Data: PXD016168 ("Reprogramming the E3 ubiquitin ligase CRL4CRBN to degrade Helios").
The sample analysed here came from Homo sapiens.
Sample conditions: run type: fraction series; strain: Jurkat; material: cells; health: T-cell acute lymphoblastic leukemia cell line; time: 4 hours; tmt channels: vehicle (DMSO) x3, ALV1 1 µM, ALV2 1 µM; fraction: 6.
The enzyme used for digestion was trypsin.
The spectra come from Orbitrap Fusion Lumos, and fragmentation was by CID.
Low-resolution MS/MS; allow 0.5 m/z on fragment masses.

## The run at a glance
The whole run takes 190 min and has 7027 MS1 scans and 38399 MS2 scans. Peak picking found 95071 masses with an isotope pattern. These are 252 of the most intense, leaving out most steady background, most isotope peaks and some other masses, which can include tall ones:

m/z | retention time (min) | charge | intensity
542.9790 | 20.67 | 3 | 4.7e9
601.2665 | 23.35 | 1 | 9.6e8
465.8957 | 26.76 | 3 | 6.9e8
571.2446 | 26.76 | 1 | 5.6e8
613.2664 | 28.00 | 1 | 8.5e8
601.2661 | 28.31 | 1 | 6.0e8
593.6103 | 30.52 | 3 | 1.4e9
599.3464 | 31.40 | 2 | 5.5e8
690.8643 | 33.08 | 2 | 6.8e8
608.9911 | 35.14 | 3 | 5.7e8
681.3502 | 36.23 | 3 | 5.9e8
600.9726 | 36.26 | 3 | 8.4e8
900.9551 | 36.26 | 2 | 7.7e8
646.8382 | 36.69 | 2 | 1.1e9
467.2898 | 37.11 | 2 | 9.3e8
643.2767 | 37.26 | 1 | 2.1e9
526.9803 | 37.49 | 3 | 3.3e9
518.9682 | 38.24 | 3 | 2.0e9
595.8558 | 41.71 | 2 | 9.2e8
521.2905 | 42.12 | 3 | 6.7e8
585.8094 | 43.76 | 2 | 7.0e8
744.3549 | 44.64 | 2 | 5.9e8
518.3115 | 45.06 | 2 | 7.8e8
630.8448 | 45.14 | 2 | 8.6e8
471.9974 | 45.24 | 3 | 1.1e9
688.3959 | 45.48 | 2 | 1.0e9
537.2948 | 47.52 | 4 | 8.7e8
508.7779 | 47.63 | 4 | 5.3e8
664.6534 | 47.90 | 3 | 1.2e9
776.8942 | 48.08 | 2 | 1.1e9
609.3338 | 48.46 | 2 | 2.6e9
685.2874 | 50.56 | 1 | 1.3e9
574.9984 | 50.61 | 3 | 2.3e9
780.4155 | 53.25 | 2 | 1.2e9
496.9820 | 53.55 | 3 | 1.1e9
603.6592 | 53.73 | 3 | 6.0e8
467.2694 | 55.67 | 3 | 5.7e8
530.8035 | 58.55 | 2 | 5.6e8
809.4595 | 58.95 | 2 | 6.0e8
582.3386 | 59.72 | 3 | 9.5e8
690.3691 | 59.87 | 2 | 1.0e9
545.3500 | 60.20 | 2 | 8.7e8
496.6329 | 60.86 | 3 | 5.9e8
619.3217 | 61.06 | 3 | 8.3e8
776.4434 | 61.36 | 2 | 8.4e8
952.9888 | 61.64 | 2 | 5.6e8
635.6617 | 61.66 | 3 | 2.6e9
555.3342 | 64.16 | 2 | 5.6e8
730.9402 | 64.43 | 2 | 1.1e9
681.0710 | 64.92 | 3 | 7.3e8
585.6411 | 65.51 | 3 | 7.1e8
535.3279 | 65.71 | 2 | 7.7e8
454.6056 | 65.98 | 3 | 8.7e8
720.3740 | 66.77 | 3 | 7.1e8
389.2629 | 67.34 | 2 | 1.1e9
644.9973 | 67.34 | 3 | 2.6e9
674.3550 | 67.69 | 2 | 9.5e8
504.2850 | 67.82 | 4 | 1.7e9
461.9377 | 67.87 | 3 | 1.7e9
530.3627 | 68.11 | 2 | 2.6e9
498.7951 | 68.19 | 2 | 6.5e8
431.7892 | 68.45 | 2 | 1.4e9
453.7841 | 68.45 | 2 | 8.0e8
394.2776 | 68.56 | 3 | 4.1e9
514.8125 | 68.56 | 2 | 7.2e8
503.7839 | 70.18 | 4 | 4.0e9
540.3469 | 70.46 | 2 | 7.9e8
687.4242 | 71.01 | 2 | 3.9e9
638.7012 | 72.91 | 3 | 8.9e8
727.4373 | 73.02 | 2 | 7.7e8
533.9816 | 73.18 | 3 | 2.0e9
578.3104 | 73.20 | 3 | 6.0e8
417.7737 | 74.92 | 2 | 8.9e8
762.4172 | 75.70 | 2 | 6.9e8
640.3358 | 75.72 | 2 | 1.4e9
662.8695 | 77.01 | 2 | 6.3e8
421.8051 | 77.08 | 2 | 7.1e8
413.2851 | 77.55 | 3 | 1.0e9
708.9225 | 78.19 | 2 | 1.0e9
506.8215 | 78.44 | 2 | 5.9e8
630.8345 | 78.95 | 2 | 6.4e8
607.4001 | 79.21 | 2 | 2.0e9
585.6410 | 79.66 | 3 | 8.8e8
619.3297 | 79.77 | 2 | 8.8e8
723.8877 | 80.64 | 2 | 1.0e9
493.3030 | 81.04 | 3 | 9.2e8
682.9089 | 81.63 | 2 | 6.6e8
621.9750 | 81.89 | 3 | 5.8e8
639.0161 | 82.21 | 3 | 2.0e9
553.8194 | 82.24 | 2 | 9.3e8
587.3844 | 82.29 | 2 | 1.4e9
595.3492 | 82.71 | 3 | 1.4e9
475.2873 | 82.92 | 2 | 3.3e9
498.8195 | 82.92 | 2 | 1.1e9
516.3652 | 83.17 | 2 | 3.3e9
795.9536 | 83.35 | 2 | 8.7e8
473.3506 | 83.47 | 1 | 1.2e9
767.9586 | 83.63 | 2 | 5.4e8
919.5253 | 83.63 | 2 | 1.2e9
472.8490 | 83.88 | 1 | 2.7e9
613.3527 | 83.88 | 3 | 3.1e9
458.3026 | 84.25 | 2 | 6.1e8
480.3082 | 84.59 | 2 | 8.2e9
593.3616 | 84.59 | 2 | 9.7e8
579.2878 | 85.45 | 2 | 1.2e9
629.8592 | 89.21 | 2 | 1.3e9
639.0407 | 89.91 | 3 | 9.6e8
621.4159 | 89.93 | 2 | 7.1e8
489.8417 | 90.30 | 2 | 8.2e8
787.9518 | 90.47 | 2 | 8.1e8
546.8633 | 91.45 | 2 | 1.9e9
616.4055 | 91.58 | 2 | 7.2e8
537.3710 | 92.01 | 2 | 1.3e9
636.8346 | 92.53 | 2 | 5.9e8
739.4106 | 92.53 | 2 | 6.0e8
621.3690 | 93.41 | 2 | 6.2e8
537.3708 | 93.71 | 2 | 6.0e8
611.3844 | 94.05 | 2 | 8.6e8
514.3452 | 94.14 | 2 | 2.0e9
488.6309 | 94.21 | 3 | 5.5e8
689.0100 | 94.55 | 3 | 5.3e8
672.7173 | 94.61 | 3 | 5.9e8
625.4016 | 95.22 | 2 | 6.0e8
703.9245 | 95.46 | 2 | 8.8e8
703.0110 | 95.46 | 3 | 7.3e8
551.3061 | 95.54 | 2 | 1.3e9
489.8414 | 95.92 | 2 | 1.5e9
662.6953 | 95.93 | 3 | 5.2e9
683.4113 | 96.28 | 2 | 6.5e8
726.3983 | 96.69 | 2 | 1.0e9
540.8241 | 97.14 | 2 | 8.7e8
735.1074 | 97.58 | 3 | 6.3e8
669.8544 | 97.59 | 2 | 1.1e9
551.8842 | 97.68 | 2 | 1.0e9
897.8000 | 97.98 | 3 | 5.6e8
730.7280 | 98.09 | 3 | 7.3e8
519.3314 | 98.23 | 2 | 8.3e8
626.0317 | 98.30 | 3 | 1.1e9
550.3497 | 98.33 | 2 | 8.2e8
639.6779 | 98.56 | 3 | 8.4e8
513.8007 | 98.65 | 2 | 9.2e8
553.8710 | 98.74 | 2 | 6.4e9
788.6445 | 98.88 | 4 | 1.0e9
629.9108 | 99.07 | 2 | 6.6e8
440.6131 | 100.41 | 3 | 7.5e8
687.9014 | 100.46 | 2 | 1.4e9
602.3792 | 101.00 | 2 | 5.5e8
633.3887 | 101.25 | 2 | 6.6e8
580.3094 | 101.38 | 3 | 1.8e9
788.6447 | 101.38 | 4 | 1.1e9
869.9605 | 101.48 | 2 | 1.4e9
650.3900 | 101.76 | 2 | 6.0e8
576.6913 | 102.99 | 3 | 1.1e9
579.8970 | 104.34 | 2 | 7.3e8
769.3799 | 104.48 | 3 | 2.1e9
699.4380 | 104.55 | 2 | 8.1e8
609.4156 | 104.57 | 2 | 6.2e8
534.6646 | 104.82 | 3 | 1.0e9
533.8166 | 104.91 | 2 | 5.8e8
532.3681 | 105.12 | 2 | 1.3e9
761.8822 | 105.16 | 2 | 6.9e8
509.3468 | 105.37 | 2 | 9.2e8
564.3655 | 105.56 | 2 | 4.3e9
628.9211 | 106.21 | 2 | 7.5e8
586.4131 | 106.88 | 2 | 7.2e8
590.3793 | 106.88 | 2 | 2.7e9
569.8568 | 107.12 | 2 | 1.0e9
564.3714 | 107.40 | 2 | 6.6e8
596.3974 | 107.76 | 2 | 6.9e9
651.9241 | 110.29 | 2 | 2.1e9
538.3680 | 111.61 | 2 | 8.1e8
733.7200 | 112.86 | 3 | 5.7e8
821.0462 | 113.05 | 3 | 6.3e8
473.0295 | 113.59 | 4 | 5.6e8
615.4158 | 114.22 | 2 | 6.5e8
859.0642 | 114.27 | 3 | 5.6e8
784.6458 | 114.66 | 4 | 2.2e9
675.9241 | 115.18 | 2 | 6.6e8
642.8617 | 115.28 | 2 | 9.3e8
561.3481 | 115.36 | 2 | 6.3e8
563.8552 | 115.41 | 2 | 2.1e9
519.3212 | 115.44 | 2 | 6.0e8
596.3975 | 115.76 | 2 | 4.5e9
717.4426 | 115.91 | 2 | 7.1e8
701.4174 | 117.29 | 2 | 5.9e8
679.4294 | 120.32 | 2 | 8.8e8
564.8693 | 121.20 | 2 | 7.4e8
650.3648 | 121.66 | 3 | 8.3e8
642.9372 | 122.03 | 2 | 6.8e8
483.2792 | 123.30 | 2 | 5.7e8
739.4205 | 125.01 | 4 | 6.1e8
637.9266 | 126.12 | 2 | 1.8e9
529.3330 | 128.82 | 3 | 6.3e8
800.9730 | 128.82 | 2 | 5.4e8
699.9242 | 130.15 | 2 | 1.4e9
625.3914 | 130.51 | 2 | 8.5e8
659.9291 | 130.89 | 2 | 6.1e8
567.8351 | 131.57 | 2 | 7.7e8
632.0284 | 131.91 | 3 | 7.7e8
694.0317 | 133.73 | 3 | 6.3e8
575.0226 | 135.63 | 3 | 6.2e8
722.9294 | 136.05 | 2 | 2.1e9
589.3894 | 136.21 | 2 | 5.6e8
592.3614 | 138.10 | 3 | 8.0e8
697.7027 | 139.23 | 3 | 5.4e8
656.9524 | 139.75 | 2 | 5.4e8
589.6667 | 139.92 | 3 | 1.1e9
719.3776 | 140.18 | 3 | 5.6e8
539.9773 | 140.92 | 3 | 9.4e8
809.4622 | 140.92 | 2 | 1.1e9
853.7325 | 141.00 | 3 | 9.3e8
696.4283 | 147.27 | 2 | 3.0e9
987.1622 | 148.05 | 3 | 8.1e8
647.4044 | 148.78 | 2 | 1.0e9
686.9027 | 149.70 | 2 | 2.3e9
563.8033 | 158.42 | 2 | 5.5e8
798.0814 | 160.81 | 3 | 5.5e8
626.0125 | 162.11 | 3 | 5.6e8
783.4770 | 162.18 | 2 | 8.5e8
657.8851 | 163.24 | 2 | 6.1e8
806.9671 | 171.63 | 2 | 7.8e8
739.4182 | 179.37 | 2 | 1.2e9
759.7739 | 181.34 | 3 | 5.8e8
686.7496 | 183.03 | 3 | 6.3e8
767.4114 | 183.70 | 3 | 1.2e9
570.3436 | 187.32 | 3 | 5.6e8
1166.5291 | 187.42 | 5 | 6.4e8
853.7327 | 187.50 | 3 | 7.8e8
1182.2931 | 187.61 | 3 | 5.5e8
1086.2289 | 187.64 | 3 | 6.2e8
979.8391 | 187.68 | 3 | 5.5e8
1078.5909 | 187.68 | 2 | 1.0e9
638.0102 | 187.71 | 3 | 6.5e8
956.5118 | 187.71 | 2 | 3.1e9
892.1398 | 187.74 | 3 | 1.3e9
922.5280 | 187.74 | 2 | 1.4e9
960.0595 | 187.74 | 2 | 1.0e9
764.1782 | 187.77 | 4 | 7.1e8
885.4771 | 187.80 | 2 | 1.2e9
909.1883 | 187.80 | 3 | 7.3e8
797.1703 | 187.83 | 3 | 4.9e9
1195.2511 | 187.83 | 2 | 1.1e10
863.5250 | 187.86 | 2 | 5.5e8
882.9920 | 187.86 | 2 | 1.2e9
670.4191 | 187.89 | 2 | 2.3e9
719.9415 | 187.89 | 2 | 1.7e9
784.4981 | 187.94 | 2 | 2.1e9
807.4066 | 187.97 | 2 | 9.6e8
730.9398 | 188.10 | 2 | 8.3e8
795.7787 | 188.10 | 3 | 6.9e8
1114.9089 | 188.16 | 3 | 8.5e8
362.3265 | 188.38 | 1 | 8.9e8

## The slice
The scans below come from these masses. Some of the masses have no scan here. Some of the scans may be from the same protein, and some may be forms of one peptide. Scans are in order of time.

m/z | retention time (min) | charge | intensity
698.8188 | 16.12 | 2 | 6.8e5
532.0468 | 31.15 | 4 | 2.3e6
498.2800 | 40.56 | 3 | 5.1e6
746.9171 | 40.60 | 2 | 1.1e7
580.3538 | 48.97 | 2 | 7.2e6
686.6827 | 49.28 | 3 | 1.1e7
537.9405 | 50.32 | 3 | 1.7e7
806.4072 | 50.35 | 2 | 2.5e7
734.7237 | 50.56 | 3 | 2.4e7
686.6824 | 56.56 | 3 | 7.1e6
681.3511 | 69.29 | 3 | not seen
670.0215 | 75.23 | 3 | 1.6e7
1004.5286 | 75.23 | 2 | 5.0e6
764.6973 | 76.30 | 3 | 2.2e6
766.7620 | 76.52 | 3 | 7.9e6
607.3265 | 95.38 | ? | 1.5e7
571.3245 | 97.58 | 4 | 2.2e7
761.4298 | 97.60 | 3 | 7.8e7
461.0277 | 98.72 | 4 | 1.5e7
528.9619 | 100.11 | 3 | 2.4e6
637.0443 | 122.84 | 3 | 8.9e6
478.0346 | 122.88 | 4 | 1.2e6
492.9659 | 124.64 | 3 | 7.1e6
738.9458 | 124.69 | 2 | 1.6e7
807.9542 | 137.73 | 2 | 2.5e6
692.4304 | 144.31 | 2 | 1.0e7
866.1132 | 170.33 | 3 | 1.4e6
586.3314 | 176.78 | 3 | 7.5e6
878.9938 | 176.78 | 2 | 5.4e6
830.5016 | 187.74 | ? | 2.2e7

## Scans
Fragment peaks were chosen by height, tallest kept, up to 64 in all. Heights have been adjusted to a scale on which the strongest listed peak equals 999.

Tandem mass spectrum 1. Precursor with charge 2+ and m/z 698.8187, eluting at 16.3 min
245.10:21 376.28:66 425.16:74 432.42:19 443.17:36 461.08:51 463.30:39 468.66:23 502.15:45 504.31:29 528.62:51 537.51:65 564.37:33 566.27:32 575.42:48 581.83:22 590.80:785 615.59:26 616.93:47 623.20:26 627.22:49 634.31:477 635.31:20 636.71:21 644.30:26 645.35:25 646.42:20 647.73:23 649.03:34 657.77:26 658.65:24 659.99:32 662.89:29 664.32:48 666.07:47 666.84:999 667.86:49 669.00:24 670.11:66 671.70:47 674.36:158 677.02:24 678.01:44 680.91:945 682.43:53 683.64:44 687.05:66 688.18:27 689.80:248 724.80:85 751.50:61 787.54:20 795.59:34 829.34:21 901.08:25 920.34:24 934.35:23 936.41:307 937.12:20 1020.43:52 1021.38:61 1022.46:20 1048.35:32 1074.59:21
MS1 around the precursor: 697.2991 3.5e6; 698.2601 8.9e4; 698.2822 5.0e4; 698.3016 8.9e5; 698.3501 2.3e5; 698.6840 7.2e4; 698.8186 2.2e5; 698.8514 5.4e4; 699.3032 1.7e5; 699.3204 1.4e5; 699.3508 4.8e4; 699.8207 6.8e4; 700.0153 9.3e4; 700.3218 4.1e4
Ion assignments:
376.28,y1
463.30,y2
564.37,y3
936.41,y6
590.80,y8(2+)
634.31,y9(2+)
461.08,b4
934.35,b8
1021.38,b9
443.17,b4-H2O
689.80,precursor-H2O(2+)
1022.46,b9 isotope
Best hit: [+42.0106]-SSPM[+15.9949]PDC[+57.0215]TSK[+229.1629] [near certain]

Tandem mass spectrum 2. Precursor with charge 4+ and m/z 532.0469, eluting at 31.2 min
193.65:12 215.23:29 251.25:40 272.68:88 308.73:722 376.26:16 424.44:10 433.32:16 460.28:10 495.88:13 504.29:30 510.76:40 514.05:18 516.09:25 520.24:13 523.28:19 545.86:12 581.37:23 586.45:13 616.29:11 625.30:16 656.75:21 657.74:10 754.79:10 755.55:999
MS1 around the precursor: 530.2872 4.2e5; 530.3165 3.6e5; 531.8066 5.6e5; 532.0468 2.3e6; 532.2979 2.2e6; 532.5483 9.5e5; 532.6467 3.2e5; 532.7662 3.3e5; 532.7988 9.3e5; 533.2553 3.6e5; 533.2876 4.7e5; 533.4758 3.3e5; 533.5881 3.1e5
Ion assignments:
755.55,y8(2+)
504.29,y8(3+)
251.25,b2(2+)
308.73,b3(2+)
Best hit: [+229.1629]-RDDPYWSENK[+229.1629]K[+229.1629] [near certain]

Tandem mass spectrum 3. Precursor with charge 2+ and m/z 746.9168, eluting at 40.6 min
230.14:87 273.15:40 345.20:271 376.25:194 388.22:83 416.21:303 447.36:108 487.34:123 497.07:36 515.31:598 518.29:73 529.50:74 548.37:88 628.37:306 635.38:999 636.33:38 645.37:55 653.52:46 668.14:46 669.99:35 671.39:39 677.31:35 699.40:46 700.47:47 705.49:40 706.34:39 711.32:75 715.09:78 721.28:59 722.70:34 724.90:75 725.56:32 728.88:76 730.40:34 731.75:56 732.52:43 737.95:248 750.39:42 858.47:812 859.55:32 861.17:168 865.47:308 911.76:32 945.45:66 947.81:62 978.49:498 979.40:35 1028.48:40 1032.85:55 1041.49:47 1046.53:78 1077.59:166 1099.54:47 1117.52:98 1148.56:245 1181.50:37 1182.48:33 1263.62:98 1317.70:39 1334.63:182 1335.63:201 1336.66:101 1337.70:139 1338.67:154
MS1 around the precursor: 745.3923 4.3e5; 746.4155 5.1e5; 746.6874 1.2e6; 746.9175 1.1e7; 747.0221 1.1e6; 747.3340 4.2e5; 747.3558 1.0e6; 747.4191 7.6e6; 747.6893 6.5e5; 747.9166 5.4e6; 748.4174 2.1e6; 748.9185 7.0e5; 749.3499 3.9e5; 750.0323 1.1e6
Ion assignments:
376.25,y1
447.36,y2
548.37,y3
635.38,y4
750.39,y5
865.47,y6
978.49,y7
1077.59,y8
1148.56,y9
345.20,b1
416.21,b2
515.31,b3
628.37,b4
858.47,b6
945.45,b7
1046.53,b8
1117.52,b9
1028.48,b8-H2O
1099.54,b9-H2O
388.22,a2
487.34,a3
737.95,precursor-H2O(2+)
636.33,y4 isotope
859.55,b6 isotope
979.40,y7 isotope
Best hit: [+229.1629]-DAVLDDSTAK[+229.1629] [near certain]

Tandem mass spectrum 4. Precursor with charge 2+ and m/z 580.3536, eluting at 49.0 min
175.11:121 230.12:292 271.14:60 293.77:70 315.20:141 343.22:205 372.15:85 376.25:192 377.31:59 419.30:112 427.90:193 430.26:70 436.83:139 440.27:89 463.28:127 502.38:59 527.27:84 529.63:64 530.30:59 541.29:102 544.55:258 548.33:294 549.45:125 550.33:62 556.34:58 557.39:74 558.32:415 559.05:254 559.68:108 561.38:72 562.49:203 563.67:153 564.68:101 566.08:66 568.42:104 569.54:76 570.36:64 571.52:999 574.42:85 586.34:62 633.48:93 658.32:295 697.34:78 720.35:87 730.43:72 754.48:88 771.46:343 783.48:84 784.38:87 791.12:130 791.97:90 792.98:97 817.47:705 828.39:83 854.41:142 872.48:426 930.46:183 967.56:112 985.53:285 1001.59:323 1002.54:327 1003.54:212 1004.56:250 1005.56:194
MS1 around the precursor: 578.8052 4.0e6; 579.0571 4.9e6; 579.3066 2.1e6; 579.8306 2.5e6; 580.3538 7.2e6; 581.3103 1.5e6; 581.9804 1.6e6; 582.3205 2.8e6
Ion assignments:
175.11,y1
502.38,y4
730.43,y6
817.47,y7
343.22,b1
430.26,b2
658.32,b4
771.46,b5
872.48,b6
985.53,b7
271.14,y2-NH3
372.15,y3-NH3
527.27,b3-NH3
754.48,b5-NH3
854.41,b6-H2O
967.56,b7-H2O
315.20,a1
571.52,precursor-H2O(2+)
Best hit: [+229.1629]-ISNNITLR [near certain]

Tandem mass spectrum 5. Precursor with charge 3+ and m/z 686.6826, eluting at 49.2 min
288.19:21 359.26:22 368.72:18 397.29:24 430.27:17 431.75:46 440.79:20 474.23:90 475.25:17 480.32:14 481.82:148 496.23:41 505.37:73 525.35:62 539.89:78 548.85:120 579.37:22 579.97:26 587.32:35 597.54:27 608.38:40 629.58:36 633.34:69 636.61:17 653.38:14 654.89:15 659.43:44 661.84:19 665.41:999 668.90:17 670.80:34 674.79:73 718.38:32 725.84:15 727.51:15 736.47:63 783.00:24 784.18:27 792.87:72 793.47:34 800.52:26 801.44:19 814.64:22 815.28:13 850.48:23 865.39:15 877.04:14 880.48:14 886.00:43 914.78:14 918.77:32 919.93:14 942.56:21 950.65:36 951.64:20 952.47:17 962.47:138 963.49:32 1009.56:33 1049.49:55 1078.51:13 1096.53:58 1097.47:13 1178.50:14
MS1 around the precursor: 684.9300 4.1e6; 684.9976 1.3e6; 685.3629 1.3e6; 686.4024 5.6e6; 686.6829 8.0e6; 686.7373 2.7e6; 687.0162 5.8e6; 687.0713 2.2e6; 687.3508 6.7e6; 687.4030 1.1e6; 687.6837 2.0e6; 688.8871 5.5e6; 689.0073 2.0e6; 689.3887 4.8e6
Ion assignments:
288.19,y2
474.23,y4
587.32,y5
962.47,y8
481.82,y8(2+)
1049.49,y9
525.35,y9(2+)
1178.50,y10
633.34,y11(2+)
608.38,b3
736.47,b4
793.47,b5
397.29,b5(2+)
440.79,b6(2+)
1009.56,b7
505.37,b7(2+)
1096.53,b8
548.85,b8(2+)
597.54,b9(2+)
670.80,b10(2+)
792.87,b12(2+)
886.00,b14(2+)
942.56,b15(2+)
475.25,y4 isotope
963.49,y8 isotope
1097.47,b8 isotope
Best hit: [+229.1629]-HLQQGSESPM[+15.9949]MIGELR [very likely]

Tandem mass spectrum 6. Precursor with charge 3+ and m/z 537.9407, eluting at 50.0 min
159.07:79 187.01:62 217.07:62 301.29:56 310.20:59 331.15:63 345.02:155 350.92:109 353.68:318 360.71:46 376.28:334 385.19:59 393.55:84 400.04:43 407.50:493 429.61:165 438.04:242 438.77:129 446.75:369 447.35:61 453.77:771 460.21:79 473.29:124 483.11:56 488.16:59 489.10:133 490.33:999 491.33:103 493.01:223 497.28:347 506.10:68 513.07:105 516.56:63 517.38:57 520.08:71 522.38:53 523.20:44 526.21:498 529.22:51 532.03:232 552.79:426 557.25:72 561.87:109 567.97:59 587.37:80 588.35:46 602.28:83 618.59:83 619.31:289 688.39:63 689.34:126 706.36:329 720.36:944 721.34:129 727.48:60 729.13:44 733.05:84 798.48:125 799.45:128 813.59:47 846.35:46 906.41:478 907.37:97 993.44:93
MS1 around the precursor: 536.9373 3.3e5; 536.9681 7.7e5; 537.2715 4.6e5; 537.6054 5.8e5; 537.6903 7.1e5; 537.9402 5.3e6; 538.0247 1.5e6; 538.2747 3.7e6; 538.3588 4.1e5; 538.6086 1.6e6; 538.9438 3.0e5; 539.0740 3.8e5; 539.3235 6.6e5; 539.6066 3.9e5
Ion assignments:
376.28,y1
490.33,y2
619.31,y3
310.20,y3(2+)
706.36,y4
353.68,y4(2+)
446.75,y5(2+)
460.21,b2
557.25,b3
720.36,b4
360.71,b4(2+)
906.41,b5
453.77,b5(2+)
993.44,b6
497.28,b6(2+)
561.87,b7(2+)
618.59,b8(2+)
473.29,y2-NH3
602.28,y3-NH3
688.39,y4-H2O
689.34,y4-NH3
552.79,b7-H2O(2+)
529.22,a3
532.03,precursor-H2O(3+)
159.07,immonium W
491.33,y2 isotope
721.34,b4 isotope
907.37,b5 isotope
Best hit: [+229.1629]-DDPYWSENK[+229.1629] [near certain]

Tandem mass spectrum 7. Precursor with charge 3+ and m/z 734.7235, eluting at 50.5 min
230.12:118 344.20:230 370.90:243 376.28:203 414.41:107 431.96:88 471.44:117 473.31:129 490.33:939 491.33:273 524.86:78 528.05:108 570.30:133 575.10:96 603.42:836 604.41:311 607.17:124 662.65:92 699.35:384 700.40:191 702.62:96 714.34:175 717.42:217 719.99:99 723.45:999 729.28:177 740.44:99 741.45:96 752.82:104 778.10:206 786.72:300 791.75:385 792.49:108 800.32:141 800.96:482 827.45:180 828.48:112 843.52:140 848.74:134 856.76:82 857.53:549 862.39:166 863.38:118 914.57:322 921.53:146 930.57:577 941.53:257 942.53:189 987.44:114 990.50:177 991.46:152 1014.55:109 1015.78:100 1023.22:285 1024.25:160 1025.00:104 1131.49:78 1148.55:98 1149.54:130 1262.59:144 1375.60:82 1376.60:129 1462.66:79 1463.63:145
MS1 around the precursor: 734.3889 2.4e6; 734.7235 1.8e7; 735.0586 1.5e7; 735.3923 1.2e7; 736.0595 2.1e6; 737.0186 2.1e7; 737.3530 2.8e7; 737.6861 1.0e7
Ion assignments:
376.28,y1
490.33,y2
603.42,y3
740.44,y4
370.90,y4(2+)
827.45,y5
414.41,y5(2+)
941.53,y6
471.44,y6(2+)
528.05,y7(2+)
607.17,y9(2+)
752.82,y11(2+)
344.20,b1
570.30,b3
699.35,b4
862.39,b5
990.50,b6
1148.55,b8
575.10,b8(2+)
1375.60,b10
1462.66,b11
800.32,b12(2+)
473.31,y2-NH3
1131.49,b8-NH3
491.33,y2 isotope
604.41,y3 isotope
700.40,b4 isotope
828.48,y5 isotope
863.38,b5 isotope
942.53,y6 isotope
Best hit: [+229.1629]-NPEEYQGTLNSHLNK[+229.1629] [near certain]

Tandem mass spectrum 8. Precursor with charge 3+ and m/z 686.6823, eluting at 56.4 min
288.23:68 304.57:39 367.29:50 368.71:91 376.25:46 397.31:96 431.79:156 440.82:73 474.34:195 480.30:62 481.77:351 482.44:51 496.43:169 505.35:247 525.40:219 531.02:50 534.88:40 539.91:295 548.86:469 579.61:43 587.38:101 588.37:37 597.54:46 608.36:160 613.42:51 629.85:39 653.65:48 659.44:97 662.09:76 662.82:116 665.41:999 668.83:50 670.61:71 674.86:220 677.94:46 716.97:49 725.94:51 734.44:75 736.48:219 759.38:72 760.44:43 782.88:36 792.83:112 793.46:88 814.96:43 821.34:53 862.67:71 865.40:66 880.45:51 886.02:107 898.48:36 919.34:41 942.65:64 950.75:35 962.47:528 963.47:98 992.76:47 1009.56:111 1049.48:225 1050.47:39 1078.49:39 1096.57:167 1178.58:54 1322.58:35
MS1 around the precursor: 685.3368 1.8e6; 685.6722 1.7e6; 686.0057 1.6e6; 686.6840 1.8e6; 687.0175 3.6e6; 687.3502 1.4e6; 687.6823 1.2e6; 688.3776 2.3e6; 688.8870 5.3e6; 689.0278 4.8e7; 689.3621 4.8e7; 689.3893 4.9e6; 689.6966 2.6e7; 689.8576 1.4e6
Same precursor as scan 5, but 7 min later. A modification may sit on another residue here, which would move the fragments between the two sites. Recurring here: that scan's y2, y4, y5, y8, y8(2+), y9, y9(2+) and y10.
Ion assignments:
288.23,y2
474.34,y4
587.38,y5
734.44,y6
865.40,y7
962.47,y8
481.77,y8(2+)
1049.48,y9
525.40,y9(2+)
1178.58,y10
1322.58,y12
725.94,y13(2+)
367.29,b1
480.30,b2
608.36,b3
368.71,b4(2+)
793.46,b5
397.31,b5(2+)
880.45,b6
440.82,b6(2+)
1009.56,b7
505.35,b7(2+)
1096.57,b8
548.86,b8(2+)
597.54,b9(2+)
662.82,b10(2+)
792.83,b12(2+)
821.34,b13(2+)
886.02,b14(2+)
942.65,b15(2+)
431.79,b6-H2O(2+)
496.43,b7-H2O(2+)
539.91,b8-H2O(2+)
736.48,b4 or b11(2+)
963.47,y8 isotope
1050.47,y9 isotope
Best hit: [+229.1629]-HLQQGSESPMM[+15.9949]IGELR [very likely] / [+229.1629]-HLQQGSESPM[+15.9949]MIGELR [long shot]

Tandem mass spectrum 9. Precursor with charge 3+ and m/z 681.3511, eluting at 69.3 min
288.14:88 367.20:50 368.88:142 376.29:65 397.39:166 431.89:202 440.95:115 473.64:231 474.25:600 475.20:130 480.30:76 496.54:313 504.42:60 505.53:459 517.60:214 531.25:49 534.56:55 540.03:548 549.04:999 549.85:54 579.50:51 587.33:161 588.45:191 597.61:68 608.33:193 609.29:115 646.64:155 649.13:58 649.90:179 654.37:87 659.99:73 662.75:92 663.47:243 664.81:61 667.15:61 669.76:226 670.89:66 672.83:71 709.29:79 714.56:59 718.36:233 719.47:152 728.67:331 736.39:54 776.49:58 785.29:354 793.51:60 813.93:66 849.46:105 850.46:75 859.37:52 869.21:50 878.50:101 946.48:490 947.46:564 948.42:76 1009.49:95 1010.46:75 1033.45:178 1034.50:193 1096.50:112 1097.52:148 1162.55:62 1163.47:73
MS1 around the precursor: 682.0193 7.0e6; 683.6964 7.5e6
Compared with scan 8, the neutral mass is about 15.99 Da lighter. Recurring here: that scan's b7, b7(2+), b8, b8(2+), b10(2+), y2, y4 and y5. Shifted by that mass, divided by the ion's charge: scan 8's b12(2+) to 785.29, y6 to 718.36, y7 to 849.46, y8 to 946.48, y8(2+) to 473.64.
Ion assignments:
288.14,y2
474.25,y4
587.33,y5
718.36,y6
849.46,y7
946.48,y8
473.64,y8(2+)
1033.45,y9
517.60,y9(2+)
1162.55,y10
367.20,b1
480.30,b2
608.33,b3
736.39,b4
368.88,b4(2+)
793.51,b5
397.39,b5(2+)
440.95,b6(2+)
1009.49,b7
505.53,b7(2+)
1096.50,b8
549.04,b8(2+)
662.75,b10(2+)
728.67,b11(2+)
785.29,b12(2+)
540.03,b8-H2O(2+)
588.45,b9-H2O(2+)
475.20,y4 isotope
1010.46,b7 isotope
Best hit: [+229.1629]-HLQQGSESPMMIGELR [near certain]

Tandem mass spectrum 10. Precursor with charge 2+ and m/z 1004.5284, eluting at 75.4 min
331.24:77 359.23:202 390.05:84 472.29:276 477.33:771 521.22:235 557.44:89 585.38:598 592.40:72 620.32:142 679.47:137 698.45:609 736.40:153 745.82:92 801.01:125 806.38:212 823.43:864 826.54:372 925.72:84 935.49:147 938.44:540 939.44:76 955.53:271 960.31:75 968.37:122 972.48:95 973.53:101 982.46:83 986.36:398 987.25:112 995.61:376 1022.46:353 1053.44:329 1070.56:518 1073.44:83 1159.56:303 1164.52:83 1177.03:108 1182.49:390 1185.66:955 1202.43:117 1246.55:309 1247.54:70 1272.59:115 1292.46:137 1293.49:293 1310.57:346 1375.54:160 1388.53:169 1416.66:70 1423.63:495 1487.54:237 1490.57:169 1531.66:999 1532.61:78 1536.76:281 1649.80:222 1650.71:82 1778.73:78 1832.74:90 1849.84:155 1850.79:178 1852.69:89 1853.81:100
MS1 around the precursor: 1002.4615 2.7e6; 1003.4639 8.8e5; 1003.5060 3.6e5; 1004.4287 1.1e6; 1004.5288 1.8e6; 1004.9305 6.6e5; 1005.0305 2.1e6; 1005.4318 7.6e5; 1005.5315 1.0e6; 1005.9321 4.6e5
Ion assignments:
477.33,y2
592.40,y3
679.47,y4
736.40,y5
823.43,y6
938.44,y7
1053.44,y8
1182.49,y9
1310.57,y10
1423.63,y11
1536.76,y12
1649.80,y13
359.23,b1
472.29,b2
585.38,b3
698.45,b4
826.54,b5
955.53,b6
1070.56,b7
1185.66,b8
1272.59,b9
1416.66,b11
1531.66,b12
806.38,y6-NH3
1164.52,y9-H2O
1292.46,y10-H2O
1293.49,y10-NH3
331.24,a1
557.44,a3
995.61,precursor-H2O(2+)
939.44,y7 isotope
1532.61,b12 isotope
1650.71,y13 isotope
Best hit: [+229.1629]-ELLLQEDDSGSDTK[+229.1629] [near certain]

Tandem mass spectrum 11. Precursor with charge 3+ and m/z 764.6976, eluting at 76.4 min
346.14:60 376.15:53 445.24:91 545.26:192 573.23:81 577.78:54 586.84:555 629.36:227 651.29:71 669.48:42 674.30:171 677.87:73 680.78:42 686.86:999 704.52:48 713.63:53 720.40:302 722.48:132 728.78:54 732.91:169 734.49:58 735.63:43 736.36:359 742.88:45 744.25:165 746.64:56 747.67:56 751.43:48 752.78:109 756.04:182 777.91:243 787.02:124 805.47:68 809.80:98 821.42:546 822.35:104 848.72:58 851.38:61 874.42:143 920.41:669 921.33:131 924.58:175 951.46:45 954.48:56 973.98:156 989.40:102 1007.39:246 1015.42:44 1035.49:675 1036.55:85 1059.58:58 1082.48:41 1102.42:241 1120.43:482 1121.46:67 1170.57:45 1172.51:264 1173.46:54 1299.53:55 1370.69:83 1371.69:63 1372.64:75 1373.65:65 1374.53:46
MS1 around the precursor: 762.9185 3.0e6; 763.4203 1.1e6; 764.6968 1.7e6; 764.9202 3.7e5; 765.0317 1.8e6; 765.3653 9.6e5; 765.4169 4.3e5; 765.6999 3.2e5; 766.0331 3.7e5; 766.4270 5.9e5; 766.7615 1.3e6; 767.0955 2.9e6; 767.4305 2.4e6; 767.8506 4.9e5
Ion assignments:
346.14,y3
445.24,y4
573.23,y5
720.40,y6
821.42,y7
1035.49,y9
1172.51,y10
586.84,y10(2+)
744.25,y13(2+)
809.80,y14(2+)
874.42,y15(2+)
545.26,b3
674.30,b4
805.47,b5
1007.39,b7
1120.43,b8
629.36,b9(2+)
736.36,b11(2+)
787.02,b12(2+)
924.58,b14(2+)
973.98,b15(2+)
1059.58,b17(2+)
989.40,b7-H2O
1102.42,b8-H2O
777.91,b12-H2O(2+)
851.38,b13-H2O(2+)
686.86,y12(2+) or b10(2+)
920.41,b6 or y8
822.35,y7 isotope
1036.55,y9 isotope
1121.46,b8 isotope
1173.46,y10 isotope
Best hit: [+229.1629]-EADEMDSIHDVTFQVGNR [near certain]

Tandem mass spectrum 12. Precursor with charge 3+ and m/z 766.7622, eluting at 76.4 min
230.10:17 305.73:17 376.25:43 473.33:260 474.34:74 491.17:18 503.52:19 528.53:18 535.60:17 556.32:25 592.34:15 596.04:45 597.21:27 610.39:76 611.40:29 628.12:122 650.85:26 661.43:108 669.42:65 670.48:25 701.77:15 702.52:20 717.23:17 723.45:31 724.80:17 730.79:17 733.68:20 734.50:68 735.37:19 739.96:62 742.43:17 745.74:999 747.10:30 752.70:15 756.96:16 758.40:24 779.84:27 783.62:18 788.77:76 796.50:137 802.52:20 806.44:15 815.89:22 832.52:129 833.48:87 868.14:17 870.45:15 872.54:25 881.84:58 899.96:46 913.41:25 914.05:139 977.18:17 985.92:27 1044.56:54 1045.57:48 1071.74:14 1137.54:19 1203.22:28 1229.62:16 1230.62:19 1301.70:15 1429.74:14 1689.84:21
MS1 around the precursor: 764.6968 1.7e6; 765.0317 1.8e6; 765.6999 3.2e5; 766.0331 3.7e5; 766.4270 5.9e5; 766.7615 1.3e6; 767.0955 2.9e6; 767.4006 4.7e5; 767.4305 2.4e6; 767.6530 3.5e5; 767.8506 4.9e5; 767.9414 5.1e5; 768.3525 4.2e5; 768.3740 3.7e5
Ion assignments:
376.25,y1
473.33,y2
610.39,y3
723.45,y4
628.12,y9(2+)
815.89,y12(2+)
556.32,b3
669.42,b4
832.52,b5
1044.56,b7
1229.62,b9
650.85,b10(2+)
913.41,b14(2+)
474.34,y2 isotope
611.40,y3 isotope
670.48,b4 isotope
833.48,b5 isotope
Best hit: [+229.1629]-VQVLYPDGQAQM[+15.9949]IHPK[+229.1629] [near certain]

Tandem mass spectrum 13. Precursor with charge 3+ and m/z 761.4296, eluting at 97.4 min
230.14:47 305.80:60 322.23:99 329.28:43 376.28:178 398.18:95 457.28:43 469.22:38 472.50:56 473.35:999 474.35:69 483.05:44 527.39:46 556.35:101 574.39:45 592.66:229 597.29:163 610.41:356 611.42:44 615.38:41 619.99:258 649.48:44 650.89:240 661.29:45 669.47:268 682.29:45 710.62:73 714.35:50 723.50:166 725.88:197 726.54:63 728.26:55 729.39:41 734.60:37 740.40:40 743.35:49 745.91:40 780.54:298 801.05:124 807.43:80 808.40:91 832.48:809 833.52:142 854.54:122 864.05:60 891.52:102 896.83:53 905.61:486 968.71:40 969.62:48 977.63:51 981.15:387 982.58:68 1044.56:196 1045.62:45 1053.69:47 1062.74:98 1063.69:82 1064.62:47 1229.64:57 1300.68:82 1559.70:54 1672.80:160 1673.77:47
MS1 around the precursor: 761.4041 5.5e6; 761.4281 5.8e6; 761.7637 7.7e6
Compared with scan 12, this peptide measures about 16.00 Da lighter. The peaks in common include scan 12's b5, b7, b9, b10(2+), y1, y2, y3 and y4. Shifted by that mass, divided by the ion's charge: that scan's b14(2+) to 905.61, y9(2+) to 619.99, y12(2+) to 807.43.
Ion assignments:
376.28,y1
473.35,y2
610.41,y3
305.80,y3(2+)
723.50,y4
854.54,y5
982.58,y6
1053.69,y7
527.39,y7(2+)
619.99,y9(2+)
725.88,y11(2+)
807.43,y12(2+)
864.05,y13(2+)
977.63,y15(2+)
329.28,b1
457.28,b2
556.35,b3
669.47,b4
832.48,b5
1044.56,b7
1229.64,b9
615.38,b9(2+)
1300.68,b10
650.89,b10(2+)
1559.70,b12
780.54,b12(2+)
1672.80,b13
905.61,b14(2+)
968.71,y15-H2O(2+)
474.35,y2 isotope
611.42,y3 isotope
833.52,b5 isotope
1045.62,b7 isotope
1673.77,b13 isotope
Best hit: [+229.1629]-VQVLYPDGQAQMIHPK[+229.1629] [near certain]

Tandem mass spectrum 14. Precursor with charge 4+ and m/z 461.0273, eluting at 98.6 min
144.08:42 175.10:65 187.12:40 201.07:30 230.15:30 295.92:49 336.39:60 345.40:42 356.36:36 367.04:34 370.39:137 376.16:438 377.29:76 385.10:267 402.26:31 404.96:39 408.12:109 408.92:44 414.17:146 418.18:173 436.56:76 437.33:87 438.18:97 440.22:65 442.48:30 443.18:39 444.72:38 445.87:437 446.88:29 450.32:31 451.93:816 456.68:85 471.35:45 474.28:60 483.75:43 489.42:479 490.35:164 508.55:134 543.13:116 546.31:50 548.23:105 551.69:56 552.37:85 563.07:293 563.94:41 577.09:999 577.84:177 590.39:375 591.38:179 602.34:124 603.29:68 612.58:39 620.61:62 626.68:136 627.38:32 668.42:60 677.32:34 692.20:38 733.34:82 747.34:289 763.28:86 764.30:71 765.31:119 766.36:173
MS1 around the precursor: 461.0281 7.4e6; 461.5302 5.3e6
Ion assignments:
376.16,y1
489.42,y2
590.39,y3
620.61,y8(2+)
602.34,b4
370.39,b5(2+)
451.93,b6(2+)
508.55,b7(2+)
577.09,b8(2+)
385.10,b8(3+)
626.68,b9(2+)
418.18,b9(3+)
733.34,b11(2+)
414.17,b2 or y8(3+)
456.68,precursor-H2O(4+)
377.29,y1 isotope
490.35,y2 isotope
591.38,y3 isotope
Best hit: [+229.1629]-LAGMHYLHVTLK[+229.1629] [near certain]

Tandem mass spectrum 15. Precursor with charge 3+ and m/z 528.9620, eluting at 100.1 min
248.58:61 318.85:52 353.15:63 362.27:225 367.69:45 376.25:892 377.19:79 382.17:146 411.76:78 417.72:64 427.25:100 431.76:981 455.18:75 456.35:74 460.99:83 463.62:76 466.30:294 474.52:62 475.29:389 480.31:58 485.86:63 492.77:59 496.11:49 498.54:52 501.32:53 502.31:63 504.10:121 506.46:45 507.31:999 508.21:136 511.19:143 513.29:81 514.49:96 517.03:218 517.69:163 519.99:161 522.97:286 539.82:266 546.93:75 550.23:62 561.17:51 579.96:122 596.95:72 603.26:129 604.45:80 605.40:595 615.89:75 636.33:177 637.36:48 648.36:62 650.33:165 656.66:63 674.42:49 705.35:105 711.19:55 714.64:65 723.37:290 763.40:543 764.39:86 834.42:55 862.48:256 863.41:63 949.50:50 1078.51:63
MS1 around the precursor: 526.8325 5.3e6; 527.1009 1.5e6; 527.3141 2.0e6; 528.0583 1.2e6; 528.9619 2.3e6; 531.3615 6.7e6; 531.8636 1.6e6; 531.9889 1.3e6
Ion assignments:
376.25,y1
507.31,y2
636.33,y3
723.37,y4
362.27,y4(2+)
411.76,y5(2+)
650.33,b4
763.40,b5
382.17,b5(2+)
862.48,b6
431.76,b6(2+)
949.50,b7
475.29,b7(2+)
1078.51,b8
539.82,b8(2+)
605.40,b9(2+)
705.35,y4-H2O
561.17,b3-H2O
466.30,b7-H2O(2+)
522.97,precursor-H2O(3+)
377.19,y1 isotope
508.21,y2 isotope
637.36,y3 isotope
764.39,b5 isotope
863.41,b6 isotope
Best hit: [+229.1629]-EYGALVSEMK[+229.1629] [near certain]

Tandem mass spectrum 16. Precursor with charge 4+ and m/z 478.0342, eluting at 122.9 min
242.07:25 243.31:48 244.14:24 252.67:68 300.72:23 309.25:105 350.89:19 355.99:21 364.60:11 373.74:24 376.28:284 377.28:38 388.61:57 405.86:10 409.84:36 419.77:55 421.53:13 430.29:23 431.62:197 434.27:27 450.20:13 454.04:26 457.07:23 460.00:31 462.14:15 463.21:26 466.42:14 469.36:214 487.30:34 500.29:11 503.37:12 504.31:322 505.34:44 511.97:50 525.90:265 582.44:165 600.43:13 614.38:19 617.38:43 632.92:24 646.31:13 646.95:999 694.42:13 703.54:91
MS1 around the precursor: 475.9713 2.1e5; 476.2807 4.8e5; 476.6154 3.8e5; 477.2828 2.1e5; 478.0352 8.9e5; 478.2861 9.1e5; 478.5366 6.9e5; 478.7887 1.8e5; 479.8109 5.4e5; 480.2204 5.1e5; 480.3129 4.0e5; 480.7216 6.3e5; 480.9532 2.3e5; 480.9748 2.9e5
Ion assignments:
376.28,y1
504.31,y2
617.38,y3
309.25,y3(2+)
525.90,b7(2+)
582.44,b8(2+)
646.95,b9(2+)
703.54,b10(2+)
487.30,y2-NH3
377.28,y1 isotope
505.34,y2 isotope
Best hit: [+229.1629]-HEVDQLVLELQK[+229.1629] [near certain]

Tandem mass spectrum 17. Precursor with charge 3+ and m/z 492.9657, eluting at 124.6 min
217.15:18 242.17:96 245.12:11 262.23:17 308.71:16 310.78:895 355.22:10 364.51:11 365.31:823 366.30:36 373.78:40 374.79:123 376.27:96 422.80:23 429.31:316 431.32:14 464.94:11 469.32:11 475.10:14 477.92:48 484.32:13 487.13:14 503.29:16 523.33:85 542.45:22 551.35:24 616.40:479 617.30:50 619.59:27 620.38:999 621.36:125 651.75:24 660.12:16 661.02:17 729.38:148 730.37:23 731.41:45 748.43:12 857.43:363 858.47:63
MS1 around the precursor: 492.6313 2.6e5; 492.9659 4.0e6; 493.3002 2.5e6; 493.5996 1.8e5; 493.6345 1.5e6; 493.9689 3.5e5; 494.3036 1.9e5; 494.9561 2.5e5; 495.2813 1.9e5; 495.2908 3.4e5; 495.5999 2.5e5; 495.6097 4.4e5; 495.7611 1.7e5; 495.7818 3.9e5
Ion assignments:
376.27,y1
523.33,y2
620.38,y3
310.78,y3(2+)
748.43,y4
374.79,y4(2+)
616.40,b4
729.38,b5
365.31,b5(2+)
857.43,b6
429.31,b6(2+)
477.92,b7(2+)
551.35,b8(2+)
731.41,y4-NH3
542.45,b8-H2O(2+)
617.30,b4 isotope
621.36,y3 isotope
730.37,b5 isotope
858.47,b6 isotope
Best hit: [+229.1629]-DASLLQPFK[+229.1629] [near certain]

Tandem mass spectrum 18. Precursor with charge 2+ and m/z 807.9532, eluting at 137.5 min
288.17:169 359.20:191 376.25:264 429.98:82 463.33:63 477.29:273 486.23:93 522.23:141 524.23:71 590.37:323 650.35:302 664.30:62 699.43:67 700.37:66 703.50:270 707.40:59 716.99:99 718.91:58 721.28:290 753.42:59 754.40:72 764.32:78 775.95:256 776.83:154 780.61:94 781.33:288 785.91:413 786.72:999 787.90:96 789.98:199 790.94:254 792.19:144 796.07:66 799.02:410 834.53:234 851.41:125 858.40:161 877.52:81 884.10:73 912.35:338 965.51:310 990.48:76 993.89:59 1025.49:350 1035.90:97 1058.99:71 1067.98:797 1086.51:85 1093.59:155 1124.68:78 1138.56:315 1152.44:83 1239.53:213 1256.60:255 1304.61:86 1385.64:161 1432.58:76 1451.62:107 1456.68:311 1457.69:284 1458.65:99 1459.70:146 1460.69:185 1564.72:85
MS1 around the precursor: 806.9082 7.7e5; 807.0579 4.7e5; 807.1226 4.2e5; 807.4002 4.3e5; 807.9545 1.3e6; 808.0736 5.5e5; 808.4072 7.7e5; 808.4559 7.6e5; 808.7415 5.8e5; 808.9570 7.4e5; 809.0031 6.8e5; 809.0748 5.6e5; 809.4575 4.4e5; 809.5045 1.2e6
Ion assignments:
376.25,y1
477.29,y2
590.37,y3
703.50,y4
834.53,y5
965.51,y6
1093.59,y7
1256.60,y8
359.20,b1
522.23,b2
650.35,b3
781.33,b4
912.35,b5
1025.49,b6
1138.56,b7
1239.53,b8
764.32,b4-NH3
753.42,a4
799.02,precursor-H2O(2+)
Best hit: [+229.1629]-EYQMMLLTK[+229.1629] [near certain]

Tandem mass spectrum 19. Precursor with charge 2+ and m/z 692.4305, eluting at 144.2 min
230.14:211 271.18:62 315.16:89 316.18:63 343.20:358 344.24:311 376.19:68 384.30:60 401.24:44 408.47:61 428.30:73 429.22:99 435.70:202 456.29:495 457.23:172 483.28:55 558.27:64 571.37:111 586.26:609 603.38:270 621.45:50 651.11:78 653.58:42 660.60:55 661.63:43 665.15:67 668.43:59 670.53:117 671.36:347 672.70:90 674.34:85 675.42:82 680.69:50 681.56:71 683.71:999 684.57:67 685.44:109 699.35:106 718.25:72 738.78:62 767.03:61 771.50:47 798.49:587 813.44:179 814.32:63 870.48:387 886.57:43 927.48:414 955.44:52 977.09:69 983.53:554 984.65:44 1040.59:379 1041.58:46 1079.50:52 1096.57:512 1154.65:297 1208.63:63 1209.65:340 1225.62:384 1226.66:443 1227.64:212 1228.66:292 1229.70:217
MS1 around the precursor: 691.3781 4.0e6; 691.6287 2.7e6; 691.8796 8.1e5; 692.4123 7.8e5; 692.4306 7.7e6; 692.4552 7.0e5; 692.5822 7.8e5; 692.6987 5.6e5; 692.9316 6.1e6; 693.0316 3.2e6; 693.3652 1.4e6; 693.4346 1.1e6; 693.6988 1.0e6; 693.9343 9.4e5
Ion assignments:
401.24,y3
571.37,y5
685.44,y6
343.20,y6(2+)
798.49,y7
927.48,y8
1040.59,y9
457.23,b2
586.26,b3
699.35,b4
813.44,b5
870.48,b6
983.53,b7
1096.57,b8
1209.65,b9
271.18,y2-NH3
384.30,y3-NH3
668.43,y6-NH3
1079.50,b8-NH3
429.22,a2
558.27,a3
671.36,a4
955.44,a7
683.71,precursor-H2O(2+)
814.32,b5 isotope
984.65,b7 isotope
1041.58,y9 isotope
Best hit: [+229.1629]-NLELNGLILR [near certain]

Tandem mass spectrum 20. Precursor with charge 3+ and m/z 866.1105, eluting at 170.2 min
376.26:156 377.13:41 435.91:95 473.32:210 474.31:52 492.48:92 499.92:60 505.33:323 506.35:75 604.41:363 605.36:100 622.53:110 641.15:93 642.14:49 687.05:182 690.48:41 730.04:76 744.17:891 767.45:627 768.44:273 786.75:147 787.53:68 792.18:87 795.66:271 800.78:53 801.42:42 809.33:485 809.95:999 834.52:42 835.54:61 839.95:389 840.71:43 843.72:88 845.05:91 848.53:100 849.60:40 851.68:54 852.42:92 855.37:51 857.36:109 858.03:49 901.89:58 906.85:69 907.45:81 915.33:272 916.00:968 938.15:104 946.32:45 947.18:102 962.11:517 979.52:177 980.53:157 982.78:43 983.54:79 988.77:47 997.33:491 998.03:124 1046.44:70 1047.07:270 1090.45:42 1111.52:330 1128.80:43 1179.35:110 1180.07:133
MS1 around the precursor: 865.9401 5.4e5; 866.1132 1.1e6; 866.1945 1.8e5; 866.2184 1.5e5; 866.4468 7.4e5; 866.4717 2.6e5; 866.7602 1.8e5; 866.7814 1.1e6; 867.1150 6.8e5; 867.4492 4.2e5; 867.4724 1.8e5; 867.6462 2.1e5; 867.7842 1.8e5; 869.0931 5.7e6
Ion assignments:
376.26,y1
505.33,y2
604.41,y3
767.45,y4
979.52,y6
435.91,b5(2+)
983.54,b6
492.48,b6(2+)
622.53,b8(2+)
687.05,b9(2+)
744.17,b10(2+)
809.33,b11(2+)
915.33,b13(2+)
997.33,b14(2+)
1046.44,b15(2+)
1111.52,b16(2+)
848.53,y5-H2O
852.42,b5-H2O
857.36,b12-NH3(2+) or b12-H2O(2+)
377.13,y1 isotope
506.35,y2 isotope
605.36,y3 isotope
768.44,y4 isotope
849.60,y5-H2O isotope
Best hit: [+229.1629]-ELC[+57.0215]THLMEENMIVYVEK[+229.1629] [near certain]

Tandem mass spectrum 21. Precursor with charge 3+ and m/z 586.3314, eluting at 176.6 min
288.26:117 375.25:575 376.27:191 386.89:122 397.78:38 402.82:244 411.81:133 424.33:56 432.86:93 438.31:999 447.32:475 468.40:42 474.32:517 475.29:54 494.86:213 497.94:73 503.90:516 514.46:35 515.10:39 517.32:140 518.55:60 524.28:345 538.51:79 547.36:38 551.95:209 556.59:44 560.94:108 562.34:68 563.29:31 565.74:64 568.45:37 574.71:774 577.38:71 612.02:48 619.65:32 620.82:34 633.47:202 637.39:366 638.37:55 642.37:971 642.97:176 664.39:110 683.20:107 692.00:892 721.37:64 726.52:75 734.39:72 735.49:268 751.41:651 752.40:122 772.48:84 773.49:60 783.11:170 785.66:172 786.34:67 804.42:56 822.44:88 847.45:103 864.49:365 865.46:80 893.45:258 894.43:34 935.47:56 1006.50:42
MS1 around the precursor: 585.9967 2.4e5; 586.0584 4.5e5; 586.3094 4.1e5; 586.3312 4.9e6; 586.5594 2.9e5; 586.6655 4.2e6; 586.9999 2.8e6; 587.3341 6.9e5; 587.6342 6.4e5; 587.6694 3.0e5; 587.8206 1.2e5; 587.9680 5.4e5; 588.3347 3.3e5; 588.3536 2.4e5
Ion assignments:
288.26,y2
375.25,y3
474.32,y4
637.39,y5
751.41,y6
864.49,y7
432.86,y7(2+)
935.47,y8
468.40,y8(2+)
547.36,y10(2+)
620.82,y11(2+)
517.32,b3
664.39,b4
721.37,b5
822.44,b6
411.81,b6(2+)
893.45,b7
447.32,b7(2+)
1006.50,b8
503.90,b8(2+)
560.94,b9(2+)
642.37,b10(2+)
692.00,b11(2+)
735.49,b12(2+)
734.39,y6-NH3
847.45,y7-NH3
804.42,b6-H2O
438.31,b7-H2O(2+)
494.86,b8-H2O(2+)
551.95,b9-H2O(2+)
633.47,b10-H2O(2+)
783.11,b13-H2O(2+)
376.27,y3 isotope
475.29,y4 isotope
638.37,y5 isotope
752.40,y6 isotope
865.46,y7 isotope
894.43,b7 isotope
Best hit: [+229.1629]-STVFGTALNYVSLR [near certain]

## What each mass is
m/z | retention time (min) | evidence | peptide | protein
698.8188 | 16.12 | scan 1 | [+42.0106]-SSPM[+15.9949]PDC[+57.0215]TSK[+229.1629] | IBTK
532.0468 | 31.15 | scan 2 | [+229.1629]-RDDPYWSENK[+229.1629]K[+229.1629] | SLTM
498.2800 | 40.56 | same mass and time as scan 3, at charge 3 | [+229.1629]-DAVLDDSTAK[+229.1629] | CCDC88C
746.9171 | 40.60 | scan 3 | [+229.1629]-DAVLDDSTAK[+229.1629] | CCDC88C
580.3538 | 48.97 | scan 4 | [+229.1629]-ISNNITLR | INTS4
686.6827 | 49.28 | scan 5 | [+229.1629]-HLQQGSESPM[+15.9949]MIGELR | USP24
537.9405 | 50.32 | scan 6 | [+229.1629]-DDPYWSENK[+229.1629] | SLTM
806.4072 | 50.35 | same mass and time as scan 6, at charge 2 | [+229.1629]-DDPYWSENK[+229.1629] | SLTM
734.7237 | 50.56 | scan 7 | [+229.1629]-NPEEYQGTLNSHLNK[+229.1629] | IBTK
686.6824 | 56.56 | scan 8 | [+229.1629]-HLQQGSESPMM[+15.9949]IGELR (site uncertain) | USP24
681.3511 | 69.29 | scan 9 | [+229.1629]-HLQQGSESPMMIGELR | USP24
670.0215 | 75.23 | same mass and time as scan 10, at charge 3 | [+229.1629]-ELLLQEDDSGSDTK[+229.1629] | CCDC88C
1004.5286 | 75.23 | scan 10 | [+229.1629]-ELLLQEDDSGSDTK[+229.1629] | CCDC88C
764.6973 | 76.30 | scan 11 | [+229.1629]-EADEMDSIHDVTFQVGNR | IBTK
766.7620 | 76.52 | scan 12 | [+229.1629]-VQVLYPDGQAQM[+15.9949]IHPK[+229.1629] | INTS4
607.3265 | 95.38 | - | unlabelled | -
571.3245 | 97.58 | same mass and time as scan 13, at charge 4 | [+229.1629]-VQVLYPDGQAQMIHPK[+229.1629] | INTS4
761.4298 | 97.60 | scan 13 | [+229.1629]-VQVLYPDGQAQMIHPK[+229.1629] | INTS4
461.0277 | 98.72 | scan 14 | [+229.1629]-LAGMHYLHVTLK[+229.1629] | RASA3
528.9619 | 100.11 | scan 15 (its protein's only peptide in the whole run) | [+229.1629]-EYGALVSEMK[+229.1629] | BEND5 (rests on one peptide)
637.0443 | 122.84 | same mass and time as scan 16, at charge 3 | [+229.1629]-HEVDQLVLELQK[+229.1629] | CCDC88C
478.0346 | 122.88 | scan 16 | [+229.1629]-HEVDQLVLELQK[+229.1629] | CCDC88C
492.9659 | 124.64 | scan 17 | [+229.1629]-DASLLQPFK[+229.1629] | NADK
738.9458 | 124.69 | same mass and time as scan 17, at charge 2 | [+229.1629]-DASLLQPFK[+229.1629] | NADK
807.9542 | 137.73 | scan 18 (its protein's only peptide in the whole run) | [+229.1629]-EYQMMLLTK[+229.1629] | PNISR (rests on one peptide)
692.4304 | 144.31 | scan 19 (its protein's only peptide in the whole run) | [+229.1629]-NLELNGLILR | CEP78 (rests on one peptide)
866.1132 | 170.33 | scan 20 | [+229.1629]-ELC[+57.0215]THLMEENMIVYVEK[+229.1629] | NADK
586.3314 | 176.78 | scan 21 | [+229.1629]-STVFGTALNYVSLR | LSS
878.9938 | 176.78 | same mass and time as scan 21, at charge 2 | [+229.1629]-STVFGTALNYVSLR | LSS
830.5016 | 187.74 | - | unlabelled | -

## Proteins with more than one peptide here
- Scans 1, 7 and 11: 3 peptides of Inhibitor of Bruton tyrosine kinase (IBTK, Q9P2D0). These scans cover residues 2-11, 556-573 and 656-670 of its 1353 residues.
- Scans 2 and 6: 2 peptides of SAFB-like transcription modulator (SLTM, Q9NWH9). These scans cover residues 736-746 of its 1034 residues.
- Scans 3, 10 and 16: 3 peptides of Protein Daple (CCDC88C, Q9P219). These scans cover residues 282-293, 852-861 and 943-956 of its 2028 residues.
- Scans 4, 12 and 13: 2 peptides of Integrator complex subunit 4 (INTS4, Q96HW7). These scans cover residues 438-445 and 863-878 of its 963 residues.
- Scans 17 and 20: 2 peptides of NAD kinase (NADK, O95544). These scans cover residues 115-140 of its 446 residues.